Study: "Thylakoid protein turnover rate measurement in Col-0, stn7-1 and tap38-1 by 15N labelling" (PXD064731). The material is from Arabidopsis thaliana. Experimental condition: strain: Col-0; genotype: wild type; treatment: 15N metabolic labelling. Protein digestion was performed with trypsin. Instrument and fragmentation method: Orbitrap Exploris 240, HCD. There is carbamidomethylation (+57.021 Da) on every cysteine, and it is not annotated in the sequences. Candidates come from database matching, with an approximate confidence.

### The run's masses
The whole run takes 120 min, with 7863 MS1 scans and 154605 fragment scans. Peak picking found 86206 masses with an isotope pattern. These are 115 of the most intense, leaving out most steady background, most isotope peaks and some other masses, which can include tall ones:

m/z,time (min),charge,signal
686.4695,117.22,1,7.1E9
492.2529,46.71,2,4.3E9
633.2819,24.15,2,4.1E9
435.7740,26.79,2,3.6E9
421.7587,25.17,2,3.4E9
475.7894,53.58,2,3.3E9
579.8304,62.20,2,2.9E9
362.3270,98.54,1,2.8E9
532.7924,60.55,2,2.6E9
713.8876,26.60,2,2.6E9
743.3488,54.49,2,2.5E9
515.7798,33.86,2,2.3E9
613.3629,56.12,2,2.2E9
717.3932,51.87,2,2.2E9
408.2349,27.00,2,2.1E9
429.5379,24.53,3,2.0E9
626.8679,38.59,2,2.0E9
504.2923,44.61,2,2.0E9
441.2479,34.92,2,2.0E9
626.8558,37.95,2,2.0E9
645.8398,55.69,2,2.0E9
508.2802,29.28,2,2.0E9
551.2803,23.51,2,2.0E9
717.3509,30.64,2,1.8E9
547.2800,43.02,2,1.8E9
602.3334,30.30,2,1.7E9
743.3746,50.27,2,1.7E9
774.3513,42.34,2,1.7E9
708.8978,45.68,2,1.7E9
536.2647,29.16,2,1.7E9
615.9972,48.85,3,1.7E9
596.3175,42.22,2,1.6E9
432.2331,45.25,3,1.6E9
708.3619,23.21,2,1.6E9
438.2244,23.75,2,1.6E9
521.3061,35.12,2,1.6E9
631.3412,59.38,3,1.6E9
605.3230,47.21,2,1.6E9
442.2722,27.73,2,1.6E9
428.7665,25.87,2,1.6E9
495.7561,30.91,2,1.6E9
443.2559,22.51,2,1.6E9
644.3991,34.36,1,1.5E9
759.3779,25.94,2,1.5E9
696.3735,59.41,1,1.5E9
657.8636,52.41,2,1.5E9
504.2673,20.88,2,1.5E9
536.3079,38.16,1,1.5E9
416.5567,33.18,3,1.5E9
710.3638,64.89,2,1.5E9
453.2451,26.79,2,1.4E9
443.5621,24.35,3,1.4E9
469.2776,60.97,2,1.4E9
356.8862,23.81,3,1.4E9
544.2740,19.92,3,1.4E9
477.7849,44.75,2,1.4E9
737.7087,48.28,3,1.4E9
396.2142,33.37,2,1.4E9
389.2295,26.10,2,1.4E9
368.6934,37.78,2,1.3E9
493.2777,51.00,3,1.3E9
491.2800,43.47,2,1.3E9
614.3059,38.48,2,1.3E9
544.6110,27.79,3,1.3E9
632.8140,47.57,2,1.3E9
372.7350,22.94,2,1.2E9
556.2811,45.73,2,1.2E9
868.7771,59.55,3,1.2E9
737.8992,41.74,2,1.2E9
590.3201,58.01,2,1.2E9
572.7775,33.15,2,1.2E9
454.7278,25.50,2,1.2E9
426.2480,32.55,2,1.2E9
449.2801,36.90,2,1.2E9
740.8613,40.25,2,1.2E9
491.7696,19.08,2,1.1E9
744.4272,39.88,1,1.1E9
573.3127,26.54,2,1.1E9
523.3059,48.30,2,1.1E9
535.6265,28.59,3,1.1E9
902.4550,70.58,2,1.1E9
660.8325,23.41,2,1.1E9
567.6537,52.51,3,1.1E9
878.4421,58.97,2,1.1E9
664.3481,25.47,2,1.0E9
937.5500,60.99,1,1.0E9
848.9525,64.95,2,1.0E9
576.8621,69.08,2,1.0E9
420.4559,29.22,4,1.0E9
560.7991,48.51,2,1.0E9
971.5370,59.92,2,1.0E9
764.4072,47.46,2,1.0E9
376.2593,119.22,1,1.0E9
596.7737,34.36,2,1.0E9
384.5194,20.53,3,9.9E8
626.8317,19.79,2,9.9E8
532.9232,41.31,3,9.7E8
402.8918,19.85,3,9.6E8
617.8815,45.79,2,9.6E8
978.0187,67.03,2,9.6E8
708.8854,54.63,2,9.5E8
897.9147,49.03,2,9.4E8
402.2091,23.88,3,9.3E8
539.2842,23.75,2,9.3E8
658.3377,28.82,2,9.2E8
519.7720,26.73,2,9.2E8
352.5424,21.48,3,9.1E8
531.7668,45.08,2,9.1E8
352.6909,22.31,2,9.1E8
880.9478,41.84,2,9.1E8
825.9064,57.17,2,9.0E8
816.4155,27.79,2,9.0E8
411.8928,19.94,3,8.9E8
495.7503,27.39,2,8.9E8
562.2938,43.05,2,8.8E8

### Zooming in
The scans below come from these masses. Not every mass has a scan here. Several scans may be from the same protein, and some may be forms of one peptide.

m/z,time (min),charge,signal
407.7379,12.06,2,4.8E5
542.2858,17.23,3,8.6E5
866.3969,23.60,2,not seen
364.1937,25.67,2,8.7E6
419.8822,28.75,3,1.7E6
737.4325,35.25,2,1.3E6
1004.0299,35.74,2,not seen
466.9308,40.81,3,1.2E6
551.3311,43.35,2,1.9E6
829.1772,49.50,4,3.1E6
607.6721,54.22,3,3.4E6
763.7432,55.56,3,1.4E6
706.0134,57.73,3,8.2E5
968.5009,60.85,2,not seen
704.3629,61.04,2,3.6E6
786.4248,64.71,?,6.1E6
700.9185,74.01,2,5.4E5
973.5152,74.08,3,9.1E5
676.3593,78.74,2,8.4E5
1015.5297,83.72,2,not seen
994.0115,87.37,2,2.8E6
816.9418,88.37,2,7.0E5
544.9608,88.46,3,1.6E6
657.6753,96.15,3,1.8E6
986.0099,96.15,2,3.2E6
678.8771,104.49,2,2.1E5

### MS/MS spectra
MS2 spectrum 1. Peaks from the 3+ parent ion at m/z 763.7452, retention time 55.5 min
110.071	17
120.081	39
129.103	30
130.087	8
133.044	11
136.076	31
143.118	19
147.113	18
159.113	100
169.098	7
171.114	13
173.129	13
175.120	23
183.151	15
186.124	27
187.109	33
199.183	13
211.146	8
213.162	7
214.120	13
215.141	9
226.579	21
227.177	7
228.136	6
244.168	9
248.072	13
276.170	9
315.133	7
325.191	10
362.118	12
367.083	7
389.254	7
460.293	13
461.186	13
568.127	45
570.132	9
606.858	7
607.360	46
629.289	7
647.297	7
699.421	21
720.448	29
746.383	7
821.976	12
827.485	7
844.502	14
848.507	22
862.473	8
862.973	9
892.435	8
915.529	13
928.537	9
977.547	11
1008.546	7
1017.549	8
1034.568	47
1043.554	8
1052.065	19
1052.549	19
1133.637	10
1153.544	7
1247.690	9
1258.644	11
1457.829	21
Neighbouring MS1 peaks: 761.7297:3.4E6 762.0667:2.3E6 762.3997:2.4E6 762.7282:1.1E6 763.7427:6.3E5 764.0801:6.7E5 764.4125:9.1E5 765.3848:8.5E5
Putative peptide: SVSCNVGKPINVGEQIFALTR (secure, 99%)
Peak annotations:
175.120 y1
276.170 y2
389.254 y3
460.293 y4
607.360 y5
720.448 y6
848.507 y7
977.547 y8
1034.568 y9
1133.637 y10
1247.690 y11
1457.829 y13
821.976 y15(2+)
928.537 y17(2+)
1008.546 y18(2+)
1052.065 y19(2+)
187.109 b2
647.297 b6
186.124 y3-H2O(2+)
1017.549 y9-NH3
1043.554 y19-NH3(2+)
169.098 b2-H2O
629.289 b6-H2O
159.113 a2
183.151 int. PI-CO
211.146 int. PI
214.120 int. NV
215.141 int. LT
228.136 int. IN
248.072 int. SC
315.133 int. GEQ
325.191 int. PIN
362.118 int. SCN
461.186 int. VSCN
120.081 Imm-F
133.044 Imm-C(cam)

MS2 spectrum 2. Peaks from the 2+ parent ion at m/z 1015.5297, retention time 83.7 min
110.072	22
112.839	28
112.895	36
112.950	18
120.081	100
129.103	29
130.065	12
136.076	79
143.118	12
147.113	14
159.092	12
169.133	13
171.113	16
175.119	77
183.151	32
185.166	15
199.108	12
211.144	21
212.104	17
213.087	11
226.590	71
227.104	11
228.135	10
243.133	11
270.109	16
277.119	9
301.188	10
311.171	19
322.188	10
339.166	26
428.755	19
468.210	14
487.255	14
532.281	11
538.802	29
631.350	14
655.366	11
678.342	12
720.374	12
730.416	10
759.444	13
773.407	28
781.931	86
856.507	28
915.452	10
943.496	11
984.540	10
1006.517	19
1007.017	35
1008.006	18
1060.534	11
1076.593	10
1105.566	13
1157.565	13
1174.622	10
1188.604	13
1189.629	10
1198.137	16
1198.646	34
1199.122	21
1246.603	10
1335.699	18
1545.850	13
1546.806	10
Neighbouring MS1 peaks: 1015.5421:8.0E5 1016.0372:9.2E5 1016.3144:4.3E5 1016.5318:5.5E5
Putative peptide: (pyro)-QNLEPLFEQYINNLRR (uncertain, 55%)
Peak annotations:
175.119 y1
1076.593 y8
538.802 y8(2+)
781.931 y12(2+)
339.166 b3
468.210 b4
678.342 b6
655.366 y5-NH3
1188.604 y9-NH3
773.407 y12-NH3(2+)
311.171 a3
1006.517 precursor-H2O(2+)
1007.017 precursor-NH3(2+)
183.151 int. PL-CO
199.108 int. EP-CO
211.144 int. PL
227.104 int. EP
228.135 int. NL
243.133 int. LE
277.119 int. FE
487.255 int. EPLF
120.081 Imm-F
136.076 Imm-Y

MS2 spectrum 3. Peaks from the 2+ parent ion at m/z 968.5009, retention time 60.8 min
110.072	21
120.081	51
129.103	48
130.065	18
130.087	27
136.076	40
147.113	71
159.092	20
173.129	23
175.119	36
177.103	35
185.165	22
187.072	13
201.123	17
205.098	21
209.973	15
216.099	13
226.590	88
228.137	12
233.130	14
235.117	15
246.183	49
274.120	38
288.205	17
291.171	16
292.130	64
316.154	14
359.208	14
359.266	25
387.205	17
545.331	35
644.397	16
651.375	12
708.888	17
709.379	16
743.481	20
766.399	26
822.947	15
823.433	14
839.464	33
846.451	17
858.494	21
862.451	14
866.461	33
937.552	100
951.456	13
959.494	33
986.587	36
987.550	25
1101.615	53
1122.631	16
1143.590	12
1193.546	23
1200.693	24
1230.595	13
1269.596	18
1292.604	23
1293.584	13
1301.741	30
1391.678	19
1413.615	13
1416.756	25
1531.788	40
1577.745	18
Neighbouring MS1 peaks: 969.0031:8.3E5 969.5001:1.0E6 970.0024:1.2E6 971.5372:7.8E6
Putative peptide: GFSIDDTVDKDVVGELVK (secure, 99%)
Peak annotations:
147.113 y1
246.183 y2
359.266 y3
545.331 y5
644.397 y6
858.494 y8
986.587 y9
1101.615 y10
1200.693 y11
1301.741 y12
651.375 y12(2+)
1416.756 y13
708.888 y13(2+)
1531.788 y14
766.399 y14(2+)
822.947 y15(2+)
866.461 y16(2+)
205.098 b2
292.130 b3
1193.546 b11
1292.604 b12
1391.678 b13
1577.745 b15
129.103 y1-H2O
130.087 y1-NH3
274.120 b3-H2O
387.205 b4-H2O
177.103 a2
959.494 precursor-H2O(2+)
173.129 int. SI-CO
187.072 int. GE
201.123 int. SI
316.154 int. SID
120.081 Imm-F

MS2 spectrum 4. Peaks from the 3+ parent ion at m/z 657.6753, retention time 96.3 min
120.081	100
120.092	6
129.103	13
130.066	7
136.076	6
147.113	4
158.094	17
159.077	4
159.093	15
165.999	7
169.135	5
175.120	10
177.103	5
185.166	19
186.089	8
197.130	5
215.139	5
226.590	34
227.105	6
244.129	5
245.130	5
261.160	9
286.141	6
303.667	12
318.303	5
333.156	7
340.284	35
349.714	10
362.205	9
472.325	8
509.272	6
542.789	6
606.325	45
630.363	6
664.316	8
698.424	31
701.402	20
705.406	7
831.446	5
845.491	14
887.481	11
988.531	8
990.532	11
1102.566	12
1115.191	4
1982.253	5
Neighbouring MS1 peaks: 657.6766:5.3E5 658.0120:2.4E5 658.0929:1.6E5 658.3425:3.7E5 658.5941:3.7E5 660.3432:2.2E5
Putative peptide: NAFSLMFGLGDLVPFTNK (secure, 99%)
Peak annotations:
147.113 y1
261.160 y2
362.205 y3
509.272 y4
606.325 y5
303.667 y5(2+)
705.406 y6
990.532 y9
186.089 b2
333.156 b3
664.316 b6
129.103 y1-H2O
244.129 y2-NH3
158.094 a2
169.135 int. VP-CO
197.130 int. VP
245.130 int. PF
286.141 int. LGD
120.081 Imm-F

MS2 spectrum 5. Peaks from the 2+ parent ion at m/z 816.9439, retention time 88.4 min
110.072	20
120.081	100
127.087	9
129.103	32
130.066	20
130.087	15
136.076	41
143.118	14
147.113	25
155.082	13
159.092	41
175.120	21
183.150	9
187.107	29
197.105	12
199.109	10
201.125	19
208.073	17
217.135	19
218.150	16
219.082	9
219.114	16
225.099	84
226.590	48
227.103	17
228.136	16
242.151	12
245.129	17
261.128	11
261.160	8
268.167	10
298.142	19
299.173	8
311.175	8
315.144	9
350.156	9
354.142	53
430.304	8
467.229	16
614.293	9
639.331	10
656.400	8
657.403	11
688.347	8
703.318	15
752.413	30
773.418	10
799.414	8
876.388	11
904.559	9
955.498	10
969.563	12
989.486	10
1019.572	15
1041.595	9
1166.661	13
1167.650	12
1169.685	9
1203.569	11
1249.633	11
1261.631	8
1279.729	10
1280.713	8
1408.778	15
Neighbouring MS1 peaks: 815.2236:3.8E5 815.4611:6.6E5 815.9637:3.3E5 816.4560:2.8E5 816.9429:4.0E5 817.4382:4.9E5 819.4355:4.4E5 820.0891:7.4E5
Putative peptide: SHELFDFIVDVLAK (secure, 99%)
Peak annotations:
147.113 y1
218.150 y2
430.304 y4
904.559 y8
1019.572 y9
1166.661 y10
1279.729 y11
1408.778 y12
773.418 y13(2+)
225.099 b2
354.142 b3
467.229 b4
614.293 b5
876.388 b7
989.486 b8
1203.569 b10
129.103 y1-H2O
130.087 y1-NH3
201.125 y2-NH3
197.105 a2
261.160 int. LF
110.072 Imm-H
120.081 Imm-F

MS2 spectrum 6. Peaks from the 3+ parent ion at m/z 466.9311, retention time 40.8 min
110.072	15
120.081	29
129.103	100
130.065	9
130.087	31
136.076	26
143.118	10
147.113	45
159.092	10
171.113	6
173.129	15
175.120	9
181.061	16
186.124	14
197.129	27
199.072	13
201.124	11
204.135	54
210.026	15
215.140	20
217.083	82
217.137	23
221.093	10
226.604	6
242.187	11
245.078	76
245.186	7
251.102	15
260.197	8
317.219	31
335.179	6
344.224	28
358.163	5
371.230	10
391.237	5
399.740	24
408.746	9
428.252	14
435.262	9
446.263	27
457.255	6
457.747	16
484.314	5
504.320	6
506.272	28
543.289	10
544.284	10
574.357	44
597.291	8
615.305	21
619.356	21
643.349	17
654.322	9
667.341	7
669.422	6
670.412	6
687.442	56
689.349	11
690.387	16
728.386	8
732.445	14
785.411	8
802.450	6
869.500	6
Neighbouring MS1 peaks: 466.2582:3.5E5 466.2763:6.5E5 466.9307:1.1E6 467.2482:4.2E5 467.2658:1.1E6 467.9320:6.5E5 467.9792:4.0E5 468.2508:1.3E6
Putative peptide: ISLSEHLIPAYR (probable, 90%)
Peak annotations:
175.120 y1
506.272 y4
619.356 y5
732.445 y6
869.500 y7
543.289 y9(2+)
643.349 y11(2+)
201.124 b2
667.341 b6
173.129 a2
110.072 Imm-H
136.076 Imm-Y

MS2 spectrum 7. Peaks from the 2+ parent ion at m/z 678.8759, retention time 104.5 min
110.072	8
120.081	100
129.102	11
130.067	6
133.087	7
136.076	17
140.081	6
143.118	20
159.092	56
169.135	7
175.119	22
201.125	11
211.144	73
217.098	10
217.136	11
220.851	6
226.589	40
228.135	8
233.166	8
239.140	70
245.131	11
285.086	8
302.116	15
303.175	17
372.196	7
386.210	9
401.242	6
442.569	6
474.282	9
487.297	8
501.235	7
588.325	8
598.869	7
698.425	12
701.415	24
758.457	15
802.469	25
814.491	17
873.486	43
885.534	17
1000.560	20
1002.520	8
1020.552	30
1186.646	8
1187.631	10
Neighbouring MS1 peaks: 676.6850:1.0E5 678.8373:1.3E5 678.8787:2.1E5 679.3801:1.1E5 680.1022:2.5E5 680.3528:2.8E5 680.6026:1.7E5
Putative peptide: GLWDALLNWLR (secure, 99%)
Peak annotations:
175.119 y1
474.282 y3
588.325 y4
701.415 y5
814.491 y6
885.534 y7
1000.560 y8
1186.646 y9
143.118 a2
159.092 Imm-W

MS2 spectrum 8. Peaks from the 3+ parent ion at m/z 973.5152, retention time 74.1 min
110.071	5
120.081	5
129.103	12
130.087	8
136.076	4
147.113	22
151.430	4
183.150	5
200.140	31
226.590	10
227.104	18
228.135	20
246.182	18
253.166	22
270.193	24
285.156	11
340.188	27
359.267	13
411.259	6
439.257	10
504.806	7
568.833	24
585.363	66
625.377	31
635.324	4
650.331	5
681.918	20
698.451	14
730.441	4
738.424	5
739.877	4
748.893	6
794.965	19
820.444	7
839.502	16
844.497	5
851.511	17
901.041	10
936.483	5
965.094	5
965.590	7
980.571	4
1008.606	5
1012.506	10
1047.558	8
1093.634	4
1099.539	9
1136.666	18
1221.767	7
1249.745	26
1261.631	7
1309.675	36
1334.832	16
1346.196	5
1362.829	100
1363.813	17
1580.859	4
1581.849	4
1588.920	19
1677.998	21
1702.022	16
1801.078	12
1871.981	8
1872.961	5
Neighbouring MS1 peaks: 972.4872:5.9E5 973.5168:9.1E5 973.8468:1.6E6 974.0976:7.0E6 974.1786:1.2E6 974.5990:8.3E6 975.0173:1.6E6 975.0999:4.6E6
Putative peptide: NIGLGLDQHVPGHGTIPLSPYFFWPR (probable, 90%)
Peak annotations:
1012.506 y7
1099.539 y8
1309.675 y10
936.483 y16(2+)
1346.196 y24(2+)
228.135 b2
285.156 b3
1047.558 b10
739.877 b15-H2O(2+)
200.140 a2
110.071 Imm-H
120.081 Imm-F
136.076 Imm-Y

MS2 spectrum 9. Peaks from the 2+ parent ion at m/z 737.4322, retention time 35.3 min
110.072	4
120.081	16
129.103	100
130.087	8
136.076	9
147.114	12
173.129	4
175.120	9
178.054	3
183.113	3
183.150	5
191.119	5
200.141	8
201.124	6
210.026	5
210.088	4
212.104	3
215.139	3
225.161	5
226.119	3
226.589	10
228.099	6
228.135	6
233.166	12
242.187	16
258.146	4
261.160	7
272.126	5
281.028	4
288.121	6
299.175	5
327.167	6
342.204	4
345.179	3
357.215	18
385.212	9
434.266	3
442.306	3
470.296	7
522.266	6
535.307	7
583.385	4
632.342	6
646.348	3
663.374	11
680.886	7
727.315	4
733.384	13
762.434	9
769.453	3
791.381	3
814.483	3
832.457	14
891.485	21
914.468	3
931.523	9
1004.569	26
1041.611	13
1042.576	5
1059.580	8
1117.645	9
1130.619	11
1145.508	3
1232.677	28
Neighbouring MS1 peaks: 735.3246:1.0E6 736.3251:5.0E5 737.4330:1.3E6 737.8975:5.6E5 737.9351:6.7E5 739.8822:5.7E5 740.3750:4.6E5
Putative peptide: LKDILEVQTSSLK (secure, 99%)
Peak annotations:
147.114 y1
434.266 y4
535.307 y5
663.374 y6
762.434 y7
891.485 y8
1004.569 y9
1117.645 y10
1232.677 y11
680.886 y12(2+)
242.187 b2
357.215 b3
470.296 b4
583.385 b5
129.103 y1-H2O
130.087 y1-NH3
646.348 y6-NH3
225.161 b2-NH3
442.306 a4
342.204 int. DIL

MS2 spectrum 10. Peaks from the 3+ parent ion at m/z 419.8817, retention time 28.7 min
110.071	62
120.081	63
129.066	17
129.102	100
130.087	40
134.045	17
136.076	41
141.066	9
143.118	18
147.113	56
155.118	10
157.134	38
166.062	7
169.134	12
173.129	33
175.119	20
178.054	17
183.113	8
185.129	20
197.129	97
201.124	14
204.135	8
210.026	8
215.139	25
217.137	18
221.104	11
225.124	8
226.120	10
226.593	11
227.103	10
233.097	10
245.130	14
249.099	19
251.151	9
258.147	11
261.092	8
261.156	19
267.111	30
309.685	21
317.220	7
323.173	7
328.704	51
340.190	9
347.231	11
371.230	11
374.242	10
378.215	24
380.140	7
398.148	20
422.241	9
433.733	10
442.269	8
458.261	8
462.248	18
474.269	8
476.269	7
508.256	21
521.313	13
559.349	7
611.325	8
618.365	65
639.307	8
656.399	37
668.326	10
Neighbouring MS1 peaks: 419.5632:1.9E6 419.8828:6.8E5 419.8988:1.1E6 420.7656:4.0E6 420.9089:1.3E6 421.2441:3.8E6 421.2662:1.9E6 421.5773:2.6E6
Putative peptide: ELMEHPFLNK (secure, 99%)
Peak annotations:
147.113 y1
261.156 y2
374.242 y3
521.313 y4
618.365 y5
309.685 y5(2+)
378.215 y6(2+)
508.256 y8(2+)
129.102 y1-H2O
130.087 y1-NH3
433.733 y7-H2O(2+)
225.124 b2-H2O
215.139 a2
380.140 int. MEH-H2O
398.148 int. MEH
110.071 Imm-H
120.081 Imm-F

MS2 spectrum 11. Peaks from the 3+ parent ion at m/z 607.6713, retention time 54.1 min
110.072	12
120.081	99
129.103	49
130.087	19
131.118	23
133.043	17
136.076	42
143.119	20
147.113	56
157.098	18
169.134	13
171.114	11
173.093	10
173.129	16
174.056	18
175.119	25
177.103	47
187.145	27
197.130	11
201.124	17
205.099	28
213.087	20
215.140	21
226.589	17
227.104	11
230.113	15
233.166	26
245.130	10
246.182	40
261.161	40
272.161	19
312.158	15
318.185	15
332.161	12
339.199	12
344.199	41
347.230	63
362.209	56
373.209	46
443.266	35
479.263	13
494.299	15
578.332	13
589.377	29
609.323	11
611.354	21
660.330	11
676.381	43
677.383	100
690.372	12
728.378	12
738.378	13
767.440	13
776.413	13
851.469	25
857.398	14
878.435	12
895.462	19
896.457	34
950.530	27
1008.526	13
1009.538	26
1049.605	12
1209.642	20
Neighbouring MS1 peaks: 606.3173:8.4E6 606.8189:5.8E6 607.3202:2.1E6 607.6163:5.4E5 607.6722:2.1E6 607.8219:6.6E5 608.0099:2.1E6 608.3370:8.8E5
Putative peptide: VGITAGLCVVIEHVPEK (secure, 99%)
Peak annotations:
147.113 y1
373.209 y3
738.378 y6
851.469 y7
950.530 y8
1049.605 y9
1209.642 y10
690.372 y12(2+)
776.413 y14(2+)
157.098 b2
130.087 y1-NH3
129.103 a2
110.072 Imm-H
133.043 Imm-C(cam)

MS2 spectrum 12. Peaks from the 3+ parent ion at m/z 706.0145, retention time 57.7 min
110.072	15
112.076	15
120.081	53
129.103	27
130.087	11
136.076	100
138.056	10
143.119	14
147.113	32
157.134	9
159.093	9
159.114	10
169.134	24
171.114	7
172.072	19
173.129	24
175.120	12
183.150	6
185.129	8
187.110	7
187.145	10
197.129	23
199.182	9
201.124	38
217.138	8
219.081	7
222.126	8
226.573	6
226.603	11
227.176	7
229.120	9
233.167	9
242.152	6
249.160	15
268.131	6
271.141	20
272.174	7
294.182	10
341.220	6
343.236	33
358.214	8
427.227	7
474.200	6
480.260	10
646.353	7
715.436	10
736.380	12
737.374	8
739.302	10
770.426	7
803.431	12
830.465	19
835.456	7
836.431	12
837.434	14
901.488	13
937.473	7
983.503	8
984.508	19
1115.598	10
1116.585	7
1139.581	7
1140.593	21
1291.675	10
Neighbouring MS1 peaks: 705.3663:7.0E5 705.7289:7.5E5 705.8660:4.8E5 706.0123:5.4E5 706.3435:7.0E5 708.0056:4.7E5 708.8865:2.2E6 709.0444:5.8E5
Putative peptide: AM(ox)LDEYYVGDIDTATVPVK (probable, 90%)
Peak annotations:
147.113 y1
343.236 y3
715.436 y7
830.465 y8
1115.598 y11
219.081 b2
739.302 b6
129.103 y1-H2O
130.087 y1-NH3
136.076 Imm-Y

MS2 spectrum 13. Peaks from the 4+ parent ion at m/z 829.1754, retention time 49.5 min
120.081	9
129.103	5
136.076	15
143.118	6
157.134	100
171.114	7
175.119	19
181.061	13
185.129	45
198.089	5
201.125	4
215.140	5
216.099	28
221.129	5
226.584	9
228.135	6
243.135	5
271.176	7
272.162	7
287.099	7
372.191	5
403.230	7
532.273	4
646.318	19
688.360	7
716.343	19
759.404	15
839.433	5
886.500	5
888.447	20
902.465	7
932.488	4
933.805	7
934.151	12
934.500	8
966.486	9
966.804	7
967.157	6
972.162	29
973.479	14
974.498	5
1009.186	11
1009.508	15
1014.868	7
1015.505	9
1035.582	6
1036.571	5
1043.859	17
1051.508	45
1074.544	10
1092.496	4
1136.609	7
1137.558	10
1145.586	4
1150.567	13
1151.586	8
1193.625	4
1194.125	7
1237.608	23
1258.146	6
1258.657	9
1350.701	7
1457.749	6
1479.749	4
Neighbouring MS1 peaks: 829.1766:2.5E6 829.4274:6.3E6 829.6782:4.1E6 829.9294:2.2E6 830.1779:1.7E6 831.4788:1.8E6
Putative peptide: ALSQN(deam)GNIENPRPSKVQELSVYEINELDR (favoured, 70%) / ALSQNGN(deam)IENPRPSKVQELSVYEINELDR (outside chance, 10%) / ALSQ(deam)NGNIENPRPSKVQELSVYEINELDR (outside chance, 5%)
Peak annotations, taking the likeliest candidate:
175.119 y1
403.230 y3
532.273 y4
646.318 y5
759.404 y6
888.447 y7
1051.508 y8
1150.567 y9
1237.608 y10
1350.701 y11
1479.749 y12
1136.609 y19(2+)
1193.625 y20(2+)
1258.146 y21(2+)
933.805 y24(3+)
1457.749 y25(2+)
972.162 y25(3+)
1043.859 y27(3+)
185.129 b2
272.162 b3
157.134 a2
198.089 int. SQ-H2O
201.125 int. LS
215.140 int. IE-CO
216.099 int. SQ
228.135 int. NI
243.135 int. IE
287.099 int. N(deam)GN
136.076 Imm-Y
1194.125 y20(2+)+i
1258.657 y21(2+)+i

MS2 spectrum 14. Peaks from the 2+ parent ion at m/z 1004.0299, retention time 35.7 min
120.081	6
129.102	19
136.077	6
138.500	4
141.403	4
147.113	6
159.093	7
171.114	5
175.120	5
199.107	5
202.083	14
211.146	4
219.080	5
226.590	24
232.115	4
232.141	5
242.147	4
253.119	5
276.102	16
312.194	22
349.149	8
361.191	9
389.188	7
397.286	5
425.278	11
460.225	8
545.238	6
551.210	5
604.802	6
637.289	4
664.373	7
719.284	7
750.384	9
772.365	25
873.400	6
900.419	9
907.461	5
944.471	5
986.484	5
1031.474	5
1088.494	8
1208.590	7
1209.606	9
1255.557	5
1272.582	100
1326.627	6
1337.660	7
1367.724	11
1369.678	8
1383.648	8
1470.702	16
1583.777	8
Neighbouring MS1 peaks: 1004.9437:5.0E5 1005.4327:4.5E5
Putative peptide: no peptide assigned

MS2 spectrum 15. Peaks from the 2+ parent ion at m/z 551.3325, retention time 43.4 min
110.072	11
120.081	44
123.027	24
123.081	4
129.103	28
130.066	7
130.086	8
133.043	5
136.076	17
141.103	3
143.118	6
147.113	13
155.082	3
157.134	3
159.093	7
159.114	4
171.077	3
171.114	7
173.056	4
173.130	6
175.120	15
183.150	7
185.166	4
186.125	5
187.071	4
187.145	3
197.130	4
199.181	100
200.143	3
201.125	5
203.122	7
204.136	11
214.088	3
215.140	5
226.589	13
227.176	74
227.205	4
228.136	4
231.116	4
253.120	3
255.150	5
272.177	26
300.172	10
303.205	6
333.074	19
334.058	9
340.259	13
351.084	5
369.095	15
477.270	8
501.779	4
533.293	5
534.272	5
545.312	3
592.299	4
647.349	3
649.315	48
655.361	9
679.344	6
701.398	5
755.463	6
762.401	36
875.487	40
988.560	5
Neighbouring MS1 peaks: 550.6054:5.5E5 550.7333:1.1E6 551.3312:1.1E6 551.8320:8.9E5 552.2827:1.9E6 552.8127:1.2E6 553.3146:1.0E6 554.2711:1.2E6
Putative peptide: LLLIGDSSVGK (secure, 99%)
Peak annotations:
147.113 y1
204.136 y2
303.205 y3
477.270 y5
592.299 y6
649.315 y7
762.401 y8
875.487 y9
988.560 y10
227.176 b2
340.259 b3
129.103 y1-H2O
130.086 y1-NH3
186.125 y2-H2O
199.181 a2
143.118 int. IG-CO
171.114 int. IG
173.056 int. GD

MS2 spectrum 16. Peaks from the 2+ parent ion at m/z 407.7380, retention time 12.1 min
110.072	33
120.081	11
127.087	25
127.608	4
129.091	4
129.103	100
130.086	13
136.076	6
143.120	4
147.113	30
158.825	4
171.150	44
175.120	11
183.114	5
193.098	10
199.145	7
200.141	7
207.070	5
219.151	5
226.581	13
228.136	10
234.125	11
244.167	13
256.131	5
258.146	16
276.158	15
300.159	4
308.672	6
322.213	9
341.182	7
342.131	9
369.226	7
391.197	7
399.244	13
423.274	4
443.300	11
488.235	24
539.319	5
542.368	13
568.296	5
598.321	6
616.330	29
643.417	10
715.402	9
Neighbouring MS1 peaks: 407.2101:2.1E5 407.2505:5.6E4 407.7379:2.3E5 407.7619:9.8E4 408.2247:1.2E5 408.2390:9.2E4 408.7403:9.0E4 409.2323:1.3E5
Putative peptide: VVKPDEK (secure, 98%)
Peak annotations:
147.113 y1
276.158 y2
488.235 y4
616.330 y5
308.672 y5(2+)
715.402 y6
199.145 b2
539.319 b5
129.103 y1-H2O
130.086 y1-NH3
258.146 y2-H2O
598.321 y5-H2O
300.159 y5-NH3(2+)
171.150 a2
341.182 int. KPD
342.131 int. PDE

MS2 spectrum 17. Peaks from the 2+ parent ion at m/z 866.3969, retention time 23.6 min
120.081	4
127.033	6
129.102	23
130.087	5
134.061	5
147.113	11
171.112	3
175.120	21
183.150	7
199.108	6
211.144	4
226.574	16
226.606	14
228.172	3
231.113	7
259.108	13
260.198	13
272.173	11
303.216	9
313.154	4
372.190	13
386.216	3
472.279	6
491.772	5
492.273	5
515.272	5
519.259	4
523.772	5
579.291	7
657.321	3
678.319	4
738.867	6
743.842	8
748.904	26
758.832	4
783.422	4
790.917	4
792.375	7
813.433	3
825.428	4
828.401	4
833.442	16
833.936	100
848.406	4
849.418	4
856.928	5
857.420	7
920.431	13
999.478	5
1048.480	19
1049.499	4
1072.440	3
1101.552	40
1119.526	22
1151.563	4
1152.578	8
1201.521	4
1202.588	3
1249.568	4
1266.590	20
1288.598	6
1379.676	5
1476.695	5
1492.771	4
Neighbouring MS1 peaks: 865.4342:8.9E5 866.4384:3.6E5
Putative peptide: TPNMSAMHSDTSPDLK (probable, 90%)
Peak annotations:
147.113 y1
260.198 y2
472.279 y4
999.478 y9
1288.598 y12
199.108 b2
313.154 b3
129.102 y1-H2O
130.087 y1-NH3
758.832 y14-NH3(2+)
171.112 a2

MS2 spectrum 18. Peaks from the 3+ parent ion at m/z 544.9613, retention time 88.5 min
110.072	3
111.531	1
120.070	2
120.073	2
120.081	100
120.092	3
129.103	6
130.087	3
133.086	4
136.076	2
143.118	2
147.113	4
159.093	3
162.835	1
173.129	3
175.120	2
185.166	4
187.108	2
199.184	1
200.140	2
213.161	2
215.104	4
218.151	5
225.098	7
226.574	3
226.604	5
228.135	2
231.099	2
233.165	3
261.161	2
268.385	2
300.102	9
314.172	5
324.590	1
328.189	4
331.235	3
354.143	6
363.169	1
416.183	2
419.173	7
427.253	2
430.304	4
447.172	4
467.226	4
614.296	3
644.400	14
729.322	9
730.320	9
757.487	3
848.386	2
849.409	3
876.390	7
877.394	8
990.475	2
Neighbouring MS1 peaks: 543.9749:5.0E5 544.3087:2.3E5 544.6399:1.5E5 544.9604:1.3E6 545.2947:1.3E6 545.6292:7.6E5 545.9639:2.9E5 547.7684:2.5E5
Same neutral mass as scan 5, at another charge and at about the same time. Shared peaks include that scan's b2, b3, b4, b5, b7, y1, y2 and y4.
Putative peptide: SHELFDFIVDVLAK (secure, 99%)
Peak annotations:
147.113 y1
218.151 y2
331.235 y3
430.304 y4
644.400 y6
757.487 y7
427.253 y11(3+)
225.098 b2
354.143 b3
467.226 b4
614.296 b5
729.322 b6
876.390 b7
129.103 y1-H2O
130.087 y1-NH3
200.140 y2-H2O
185.166 int. IV-CO
187.108 int. VD-CO
213.161 int. IV
215.104 int. VD
233.165 int. LF-CO
261.161 int. LF
314.172 int. VDV
328.189 int. IVD
110.072 Imm-H
120.081 Imm-F

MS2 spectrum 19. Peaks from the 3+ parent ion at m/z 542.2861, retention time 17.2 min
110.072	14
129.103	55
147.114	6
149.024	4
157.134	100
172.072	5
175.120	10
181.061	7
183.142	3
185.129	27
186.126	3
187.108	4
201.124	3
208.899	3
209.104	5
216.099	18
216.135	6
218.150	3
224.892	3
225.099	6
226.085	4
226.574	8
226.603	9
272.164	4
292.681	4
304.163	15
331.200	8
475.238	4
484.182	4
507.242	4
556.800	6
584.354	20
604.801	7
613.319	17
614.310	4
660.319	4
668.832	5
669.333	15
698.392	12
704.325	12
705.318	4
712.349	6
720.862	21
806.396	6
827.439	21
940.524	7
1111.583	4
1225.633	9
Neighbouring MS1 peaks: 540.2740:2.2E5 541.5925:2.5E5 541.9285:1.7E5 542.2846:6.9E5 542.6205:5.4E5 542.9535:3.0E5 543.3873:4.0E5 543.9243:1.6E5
Putative peptide: ALSQNGNIENPRPSK (secure, 99%)
Peak annotations:
147.114 y1
331.200 y3
584.354 y5
292.681 y5(2+)
698.392 y6
827.439 y7
940.524 y8
1111.583 y10
1225.633 y11
613.319 y11(2+)
720.862 y13(2+)
185.129 b2
272.164 b3
129.103 y1-H2O
216.135 y2-H2O
604.801 y11-NH3(2+)
668.832 y12-NH3(2+)
712.349 y13-NH3(2+)
157.134 a2
172.072 int. NG
201.124 int. LS
216.099 int. SQ

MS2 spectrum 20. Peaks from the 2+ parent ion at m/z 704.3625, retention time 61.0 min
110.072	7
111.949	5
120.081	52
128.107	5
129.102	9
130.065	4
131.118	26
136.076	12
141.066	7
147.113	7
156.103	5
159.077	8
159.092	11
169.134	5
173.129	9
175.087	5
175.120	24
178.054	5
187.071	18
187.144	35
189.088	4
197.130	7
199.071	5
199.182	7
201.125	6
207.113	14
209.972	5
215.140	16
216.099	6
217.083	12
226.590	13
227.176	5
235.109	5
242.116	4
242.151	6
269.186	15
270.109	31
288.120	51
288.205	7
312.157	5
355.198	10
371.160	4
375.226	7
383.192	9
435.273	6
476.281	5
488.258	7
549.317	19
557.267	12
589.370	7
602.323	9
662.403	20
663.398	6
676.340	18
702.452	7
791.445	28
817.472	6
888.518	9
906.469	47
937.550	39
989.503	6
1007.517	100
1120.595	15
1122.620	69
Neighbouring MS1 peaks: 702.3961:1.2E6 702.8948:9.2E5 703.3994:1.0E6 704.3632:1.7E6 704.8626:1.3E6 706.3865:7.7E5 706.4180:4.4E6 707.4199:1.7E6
Putative peptide: ADTLTDEINFLR (secure, 99%)
Peak annotations:
175.120 y1
288.205 y2
435.273 y3
549.317 y4
662.403 y5
791.445 y6
906.469 y7
1007.517 y8
1120.595 y9
187.071 b2
288.120 b3
989.503 y8-H2O
602.323 y10-H2O(2+)
270.109 b3-H2O
383.192 b4-H2O
159.077 a2
187.144 int. TL-CO
189.088 int. DT-CO
197.130 int. TL-H2O
199.071 int. DT-H2O
215.140 int. TL
217.083 int. DT
120.081 Imm-F

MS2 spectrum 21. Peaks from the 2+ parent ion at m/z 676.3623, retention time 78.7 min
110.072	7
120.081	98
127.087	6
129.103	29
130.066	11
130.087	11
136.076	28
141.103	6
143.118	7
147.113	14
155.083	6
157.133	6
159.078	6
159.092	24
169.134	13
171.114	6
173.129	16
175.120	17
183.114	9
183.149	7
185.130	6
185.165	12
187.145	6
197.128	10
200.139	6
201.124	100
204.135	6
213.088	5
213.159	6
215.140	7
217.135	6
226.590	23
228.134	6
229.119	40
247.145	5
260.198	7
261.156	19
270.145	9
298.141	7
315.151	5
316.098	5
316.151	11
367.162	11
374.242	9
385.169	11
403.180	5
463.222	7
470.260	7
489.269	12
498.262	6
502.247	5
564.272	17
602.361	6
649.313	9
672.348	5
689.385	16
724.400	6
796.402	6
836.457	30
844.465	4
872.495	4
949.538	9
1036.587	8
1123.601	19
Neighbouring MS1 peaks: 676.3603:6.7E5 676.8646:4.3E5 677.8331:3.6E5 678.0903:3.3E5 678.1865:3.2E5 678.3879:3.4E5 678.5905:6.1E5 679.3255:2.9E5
Putative peptide: DLSSLFSIDLNK (secure, 99%)
Peak annotations:
147.113 y1
261.156 y2
374.242 y3
489.269 y4
689.385 y6
836.457 y7
949.538 y8
1123.601 y10
229.119 b2
316.151 b3
403.180 b4
129.103 y1-H2O
130.087 y1-NH3
298.141 b3-H2O
385.169 b4-H2O
498.262 b5-H2O
201.124 a2
200.139 int. LN-CO
228.134 int. LN
463.222 int. FSID
120.081 Imm-F

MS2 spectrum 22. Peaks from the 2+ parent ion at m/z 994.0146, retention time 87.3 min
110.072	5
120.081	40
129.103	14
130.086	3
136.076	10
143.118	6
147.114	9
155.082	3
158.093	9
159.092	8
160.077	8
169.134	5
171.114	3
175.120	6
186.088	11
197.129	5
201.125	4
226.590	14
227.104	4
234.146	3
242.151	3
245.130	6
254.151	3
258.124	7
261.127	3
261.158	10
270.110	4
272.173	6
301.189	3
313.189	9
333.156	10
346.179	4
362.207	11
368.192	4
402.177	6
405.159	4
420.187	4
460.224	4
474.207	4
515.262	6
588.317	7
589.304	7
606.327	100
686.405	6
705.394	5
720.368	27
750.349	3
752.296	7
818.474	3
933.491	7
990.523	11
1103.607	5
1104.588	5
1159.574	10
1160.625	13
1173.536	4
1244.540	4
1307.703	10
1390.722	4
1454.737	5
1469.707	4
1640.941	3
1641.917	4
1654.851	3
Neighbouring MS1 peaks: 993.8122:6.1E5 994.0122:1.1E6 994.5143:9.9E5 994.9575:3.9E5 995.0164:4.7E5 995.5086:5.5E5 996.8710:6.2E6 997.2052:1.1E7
Against scan 4, the neutral mass is about 16.01 Da heavier. Recurring here: scan 4's b2, b3, y1, y2, y3, y5, y6 and y9.
Putative peptide: NAFSLM(ox)FGLGDLVPFTNK (secure, 99%)
Peak annotations:
147.114 y1
261.158 y2
362.207 y3
606.327 y5
705.394 y6
818.474 y7
933.491 y8
990.523 y9
1103.607 y10
1160.625 y11
1307.703 y12
1454.737 y13
1654.851 y15
186.088 b2
333.156 b3
420.187 b4
129.103 y1-H2O
130.086 y1-NH3
588.317 y5-H2O
589.304 y5-NH3
402.177 b4-H2O
515.262 b5-H2O
158.093 a2
143.118 int. GL-CO
169.134 int. VP-CO
171.114 int. GL
197.129 int. VP
201.125 int. SL
245.130 int. PF
261.127 int. LM(ox)
346.179 int. PFT
120.081 Imm-F

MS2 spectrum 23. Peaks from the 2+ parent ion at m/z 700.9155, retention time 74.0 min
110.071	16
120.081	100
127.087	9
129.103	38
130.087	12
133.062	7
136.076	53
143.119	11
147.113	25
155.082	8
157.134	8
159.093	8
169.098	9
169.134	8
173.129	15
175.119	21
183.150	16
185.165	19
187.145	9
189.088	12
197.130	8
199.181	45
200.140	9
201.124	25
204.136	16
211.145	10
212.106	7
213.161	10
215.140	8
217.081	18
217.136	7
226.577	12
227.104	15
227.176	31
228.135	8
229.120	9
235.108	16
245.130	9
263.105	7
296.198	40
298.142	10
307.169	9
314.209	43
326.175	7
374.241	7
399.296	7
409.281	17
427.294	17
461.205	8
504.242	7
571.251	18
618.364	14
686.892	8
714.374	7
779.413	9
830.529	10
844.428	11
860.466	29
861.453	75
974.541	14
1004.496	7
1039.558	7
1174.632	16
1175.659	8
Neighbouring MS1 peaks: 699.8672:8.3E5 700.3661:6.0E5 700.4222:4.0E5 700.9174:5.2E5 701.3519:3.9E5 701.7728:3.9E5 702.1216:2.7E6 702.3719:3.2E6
Putative peptide: ILSLLPFLNNEK (secure, 99%)
Peak annotations:
147.113 y1
504.242 y4
861.453 y7
974.541 y8
227.176 b2
314.209 b3
427.294 b4
129.103 y1-H2O
130.087 y1-NH3
844.428 y7-NH3
296.198 b3-H2O
409.281 b4-H2O
199.181 a2
399.296 a4
173.129 int. LS-CO
183.150 int. LP-CO
200.140 int. LN-CO
201.124 int. LS
211.145 int. LP
217.136 int. PF-CO
228.135 int. LN
245.130 int. PF
120.081 Imm-F

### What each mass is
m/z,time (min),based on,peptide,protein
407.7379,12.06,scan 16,VVKPDEK,At1g68590
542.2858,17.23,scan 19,ALSQNGNIENPRPSK,AOC2
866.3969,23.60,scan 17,TPNMSAMHSDTSPDLK,HXK2
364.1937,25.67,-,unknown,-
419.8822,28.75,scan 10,ELMEHPFLNK,MKK2
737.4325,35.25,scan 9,LKDILEVQTSSLK,HXK2
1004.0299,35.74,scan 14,unknown,-
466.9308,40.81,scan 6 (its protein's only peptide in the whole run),ISLSEHLIPAYR,Exocyst subunit Exo70 family protein (A0A7G2E4G3) (rests on one peptide)
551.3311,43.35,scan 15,LLLIGDSSVGK,RABD1
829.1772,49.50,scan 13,ALSQN(deam)GNIENPRPSKVQELSVYEINELDR (site uncertain),AOC2
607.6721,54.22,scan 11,VGITAGLCVVIEHVPEK,AOC2 (or a close relative)
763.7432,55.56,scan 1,SVSCNVGKPINVGEQIFALTR,CYP84A1
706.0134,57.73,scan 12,AM(ox)LDEYYVGDIDTATVPVK,CYTB5-D
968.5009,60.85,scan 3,GFSIDDTVDKDVVGELVK,HXK2
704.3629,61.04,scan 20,ADTLTDEINFLR,"KRT6A of Homo sapiens (or a close relative), a contaminant"
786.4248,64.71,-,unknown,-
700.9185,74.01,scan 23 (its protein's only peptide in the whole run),ILSLLPFLNNEK,rps18 (rests on one peptide)
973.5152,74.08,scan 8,NIGLGLDQHVPGHGTIPLSPYFFWPR,At1g68590
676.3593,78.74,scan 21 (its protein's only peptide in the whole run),DLSSLFSIDLNK,GAUT10 (rests on one peptide)
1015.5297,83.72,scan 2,(pyro)-QNLEPLFEQYINNLRR (uncertain),"KRT6A of Homo sapiens (or a close relative), a contaminant, if the peptide is right"
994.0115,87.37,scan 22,NAFSLM(ox)FGLGDLVPFTNK,AOC2
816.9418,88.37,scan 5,SHELFDFIVDVLAK,HXK2
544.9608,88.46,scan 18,SHELFDFIVDVLAK,HXK2
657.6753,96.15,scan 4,NAFSLMFGLGDLVPFTNK,AOC2
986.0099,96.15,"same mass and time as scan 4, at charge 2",NAFSLMFGLGDLVPFTNK,AOC2
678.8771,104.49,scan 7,GLWDALLNWLR,ARL8B

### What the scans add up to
- Scans 3, 5, 9, 17 and 18: 4 peptides of Hexokinase-2 (HXK2, P93834). These scans cover residues 140-153, 196-213, 357-372 and 378-390 of its 502 residues.
- Scans 4, 11, 13, 19 and 22: 4 peptides of Allene oxide cyclase 2, chloroplastic (AOC2, Q9LS02). These scans cover residues 66-94, 102-119 and 129-145 of its 253 residues. 1 of the peptides could also come from a close relative.
- Scans 8 and 16: 2 peptides of Small ribosomal subunit protein cS23z (At1g68590, Q9SX22). These scans cover residues 76-82 and 95-120 of its 166 residues.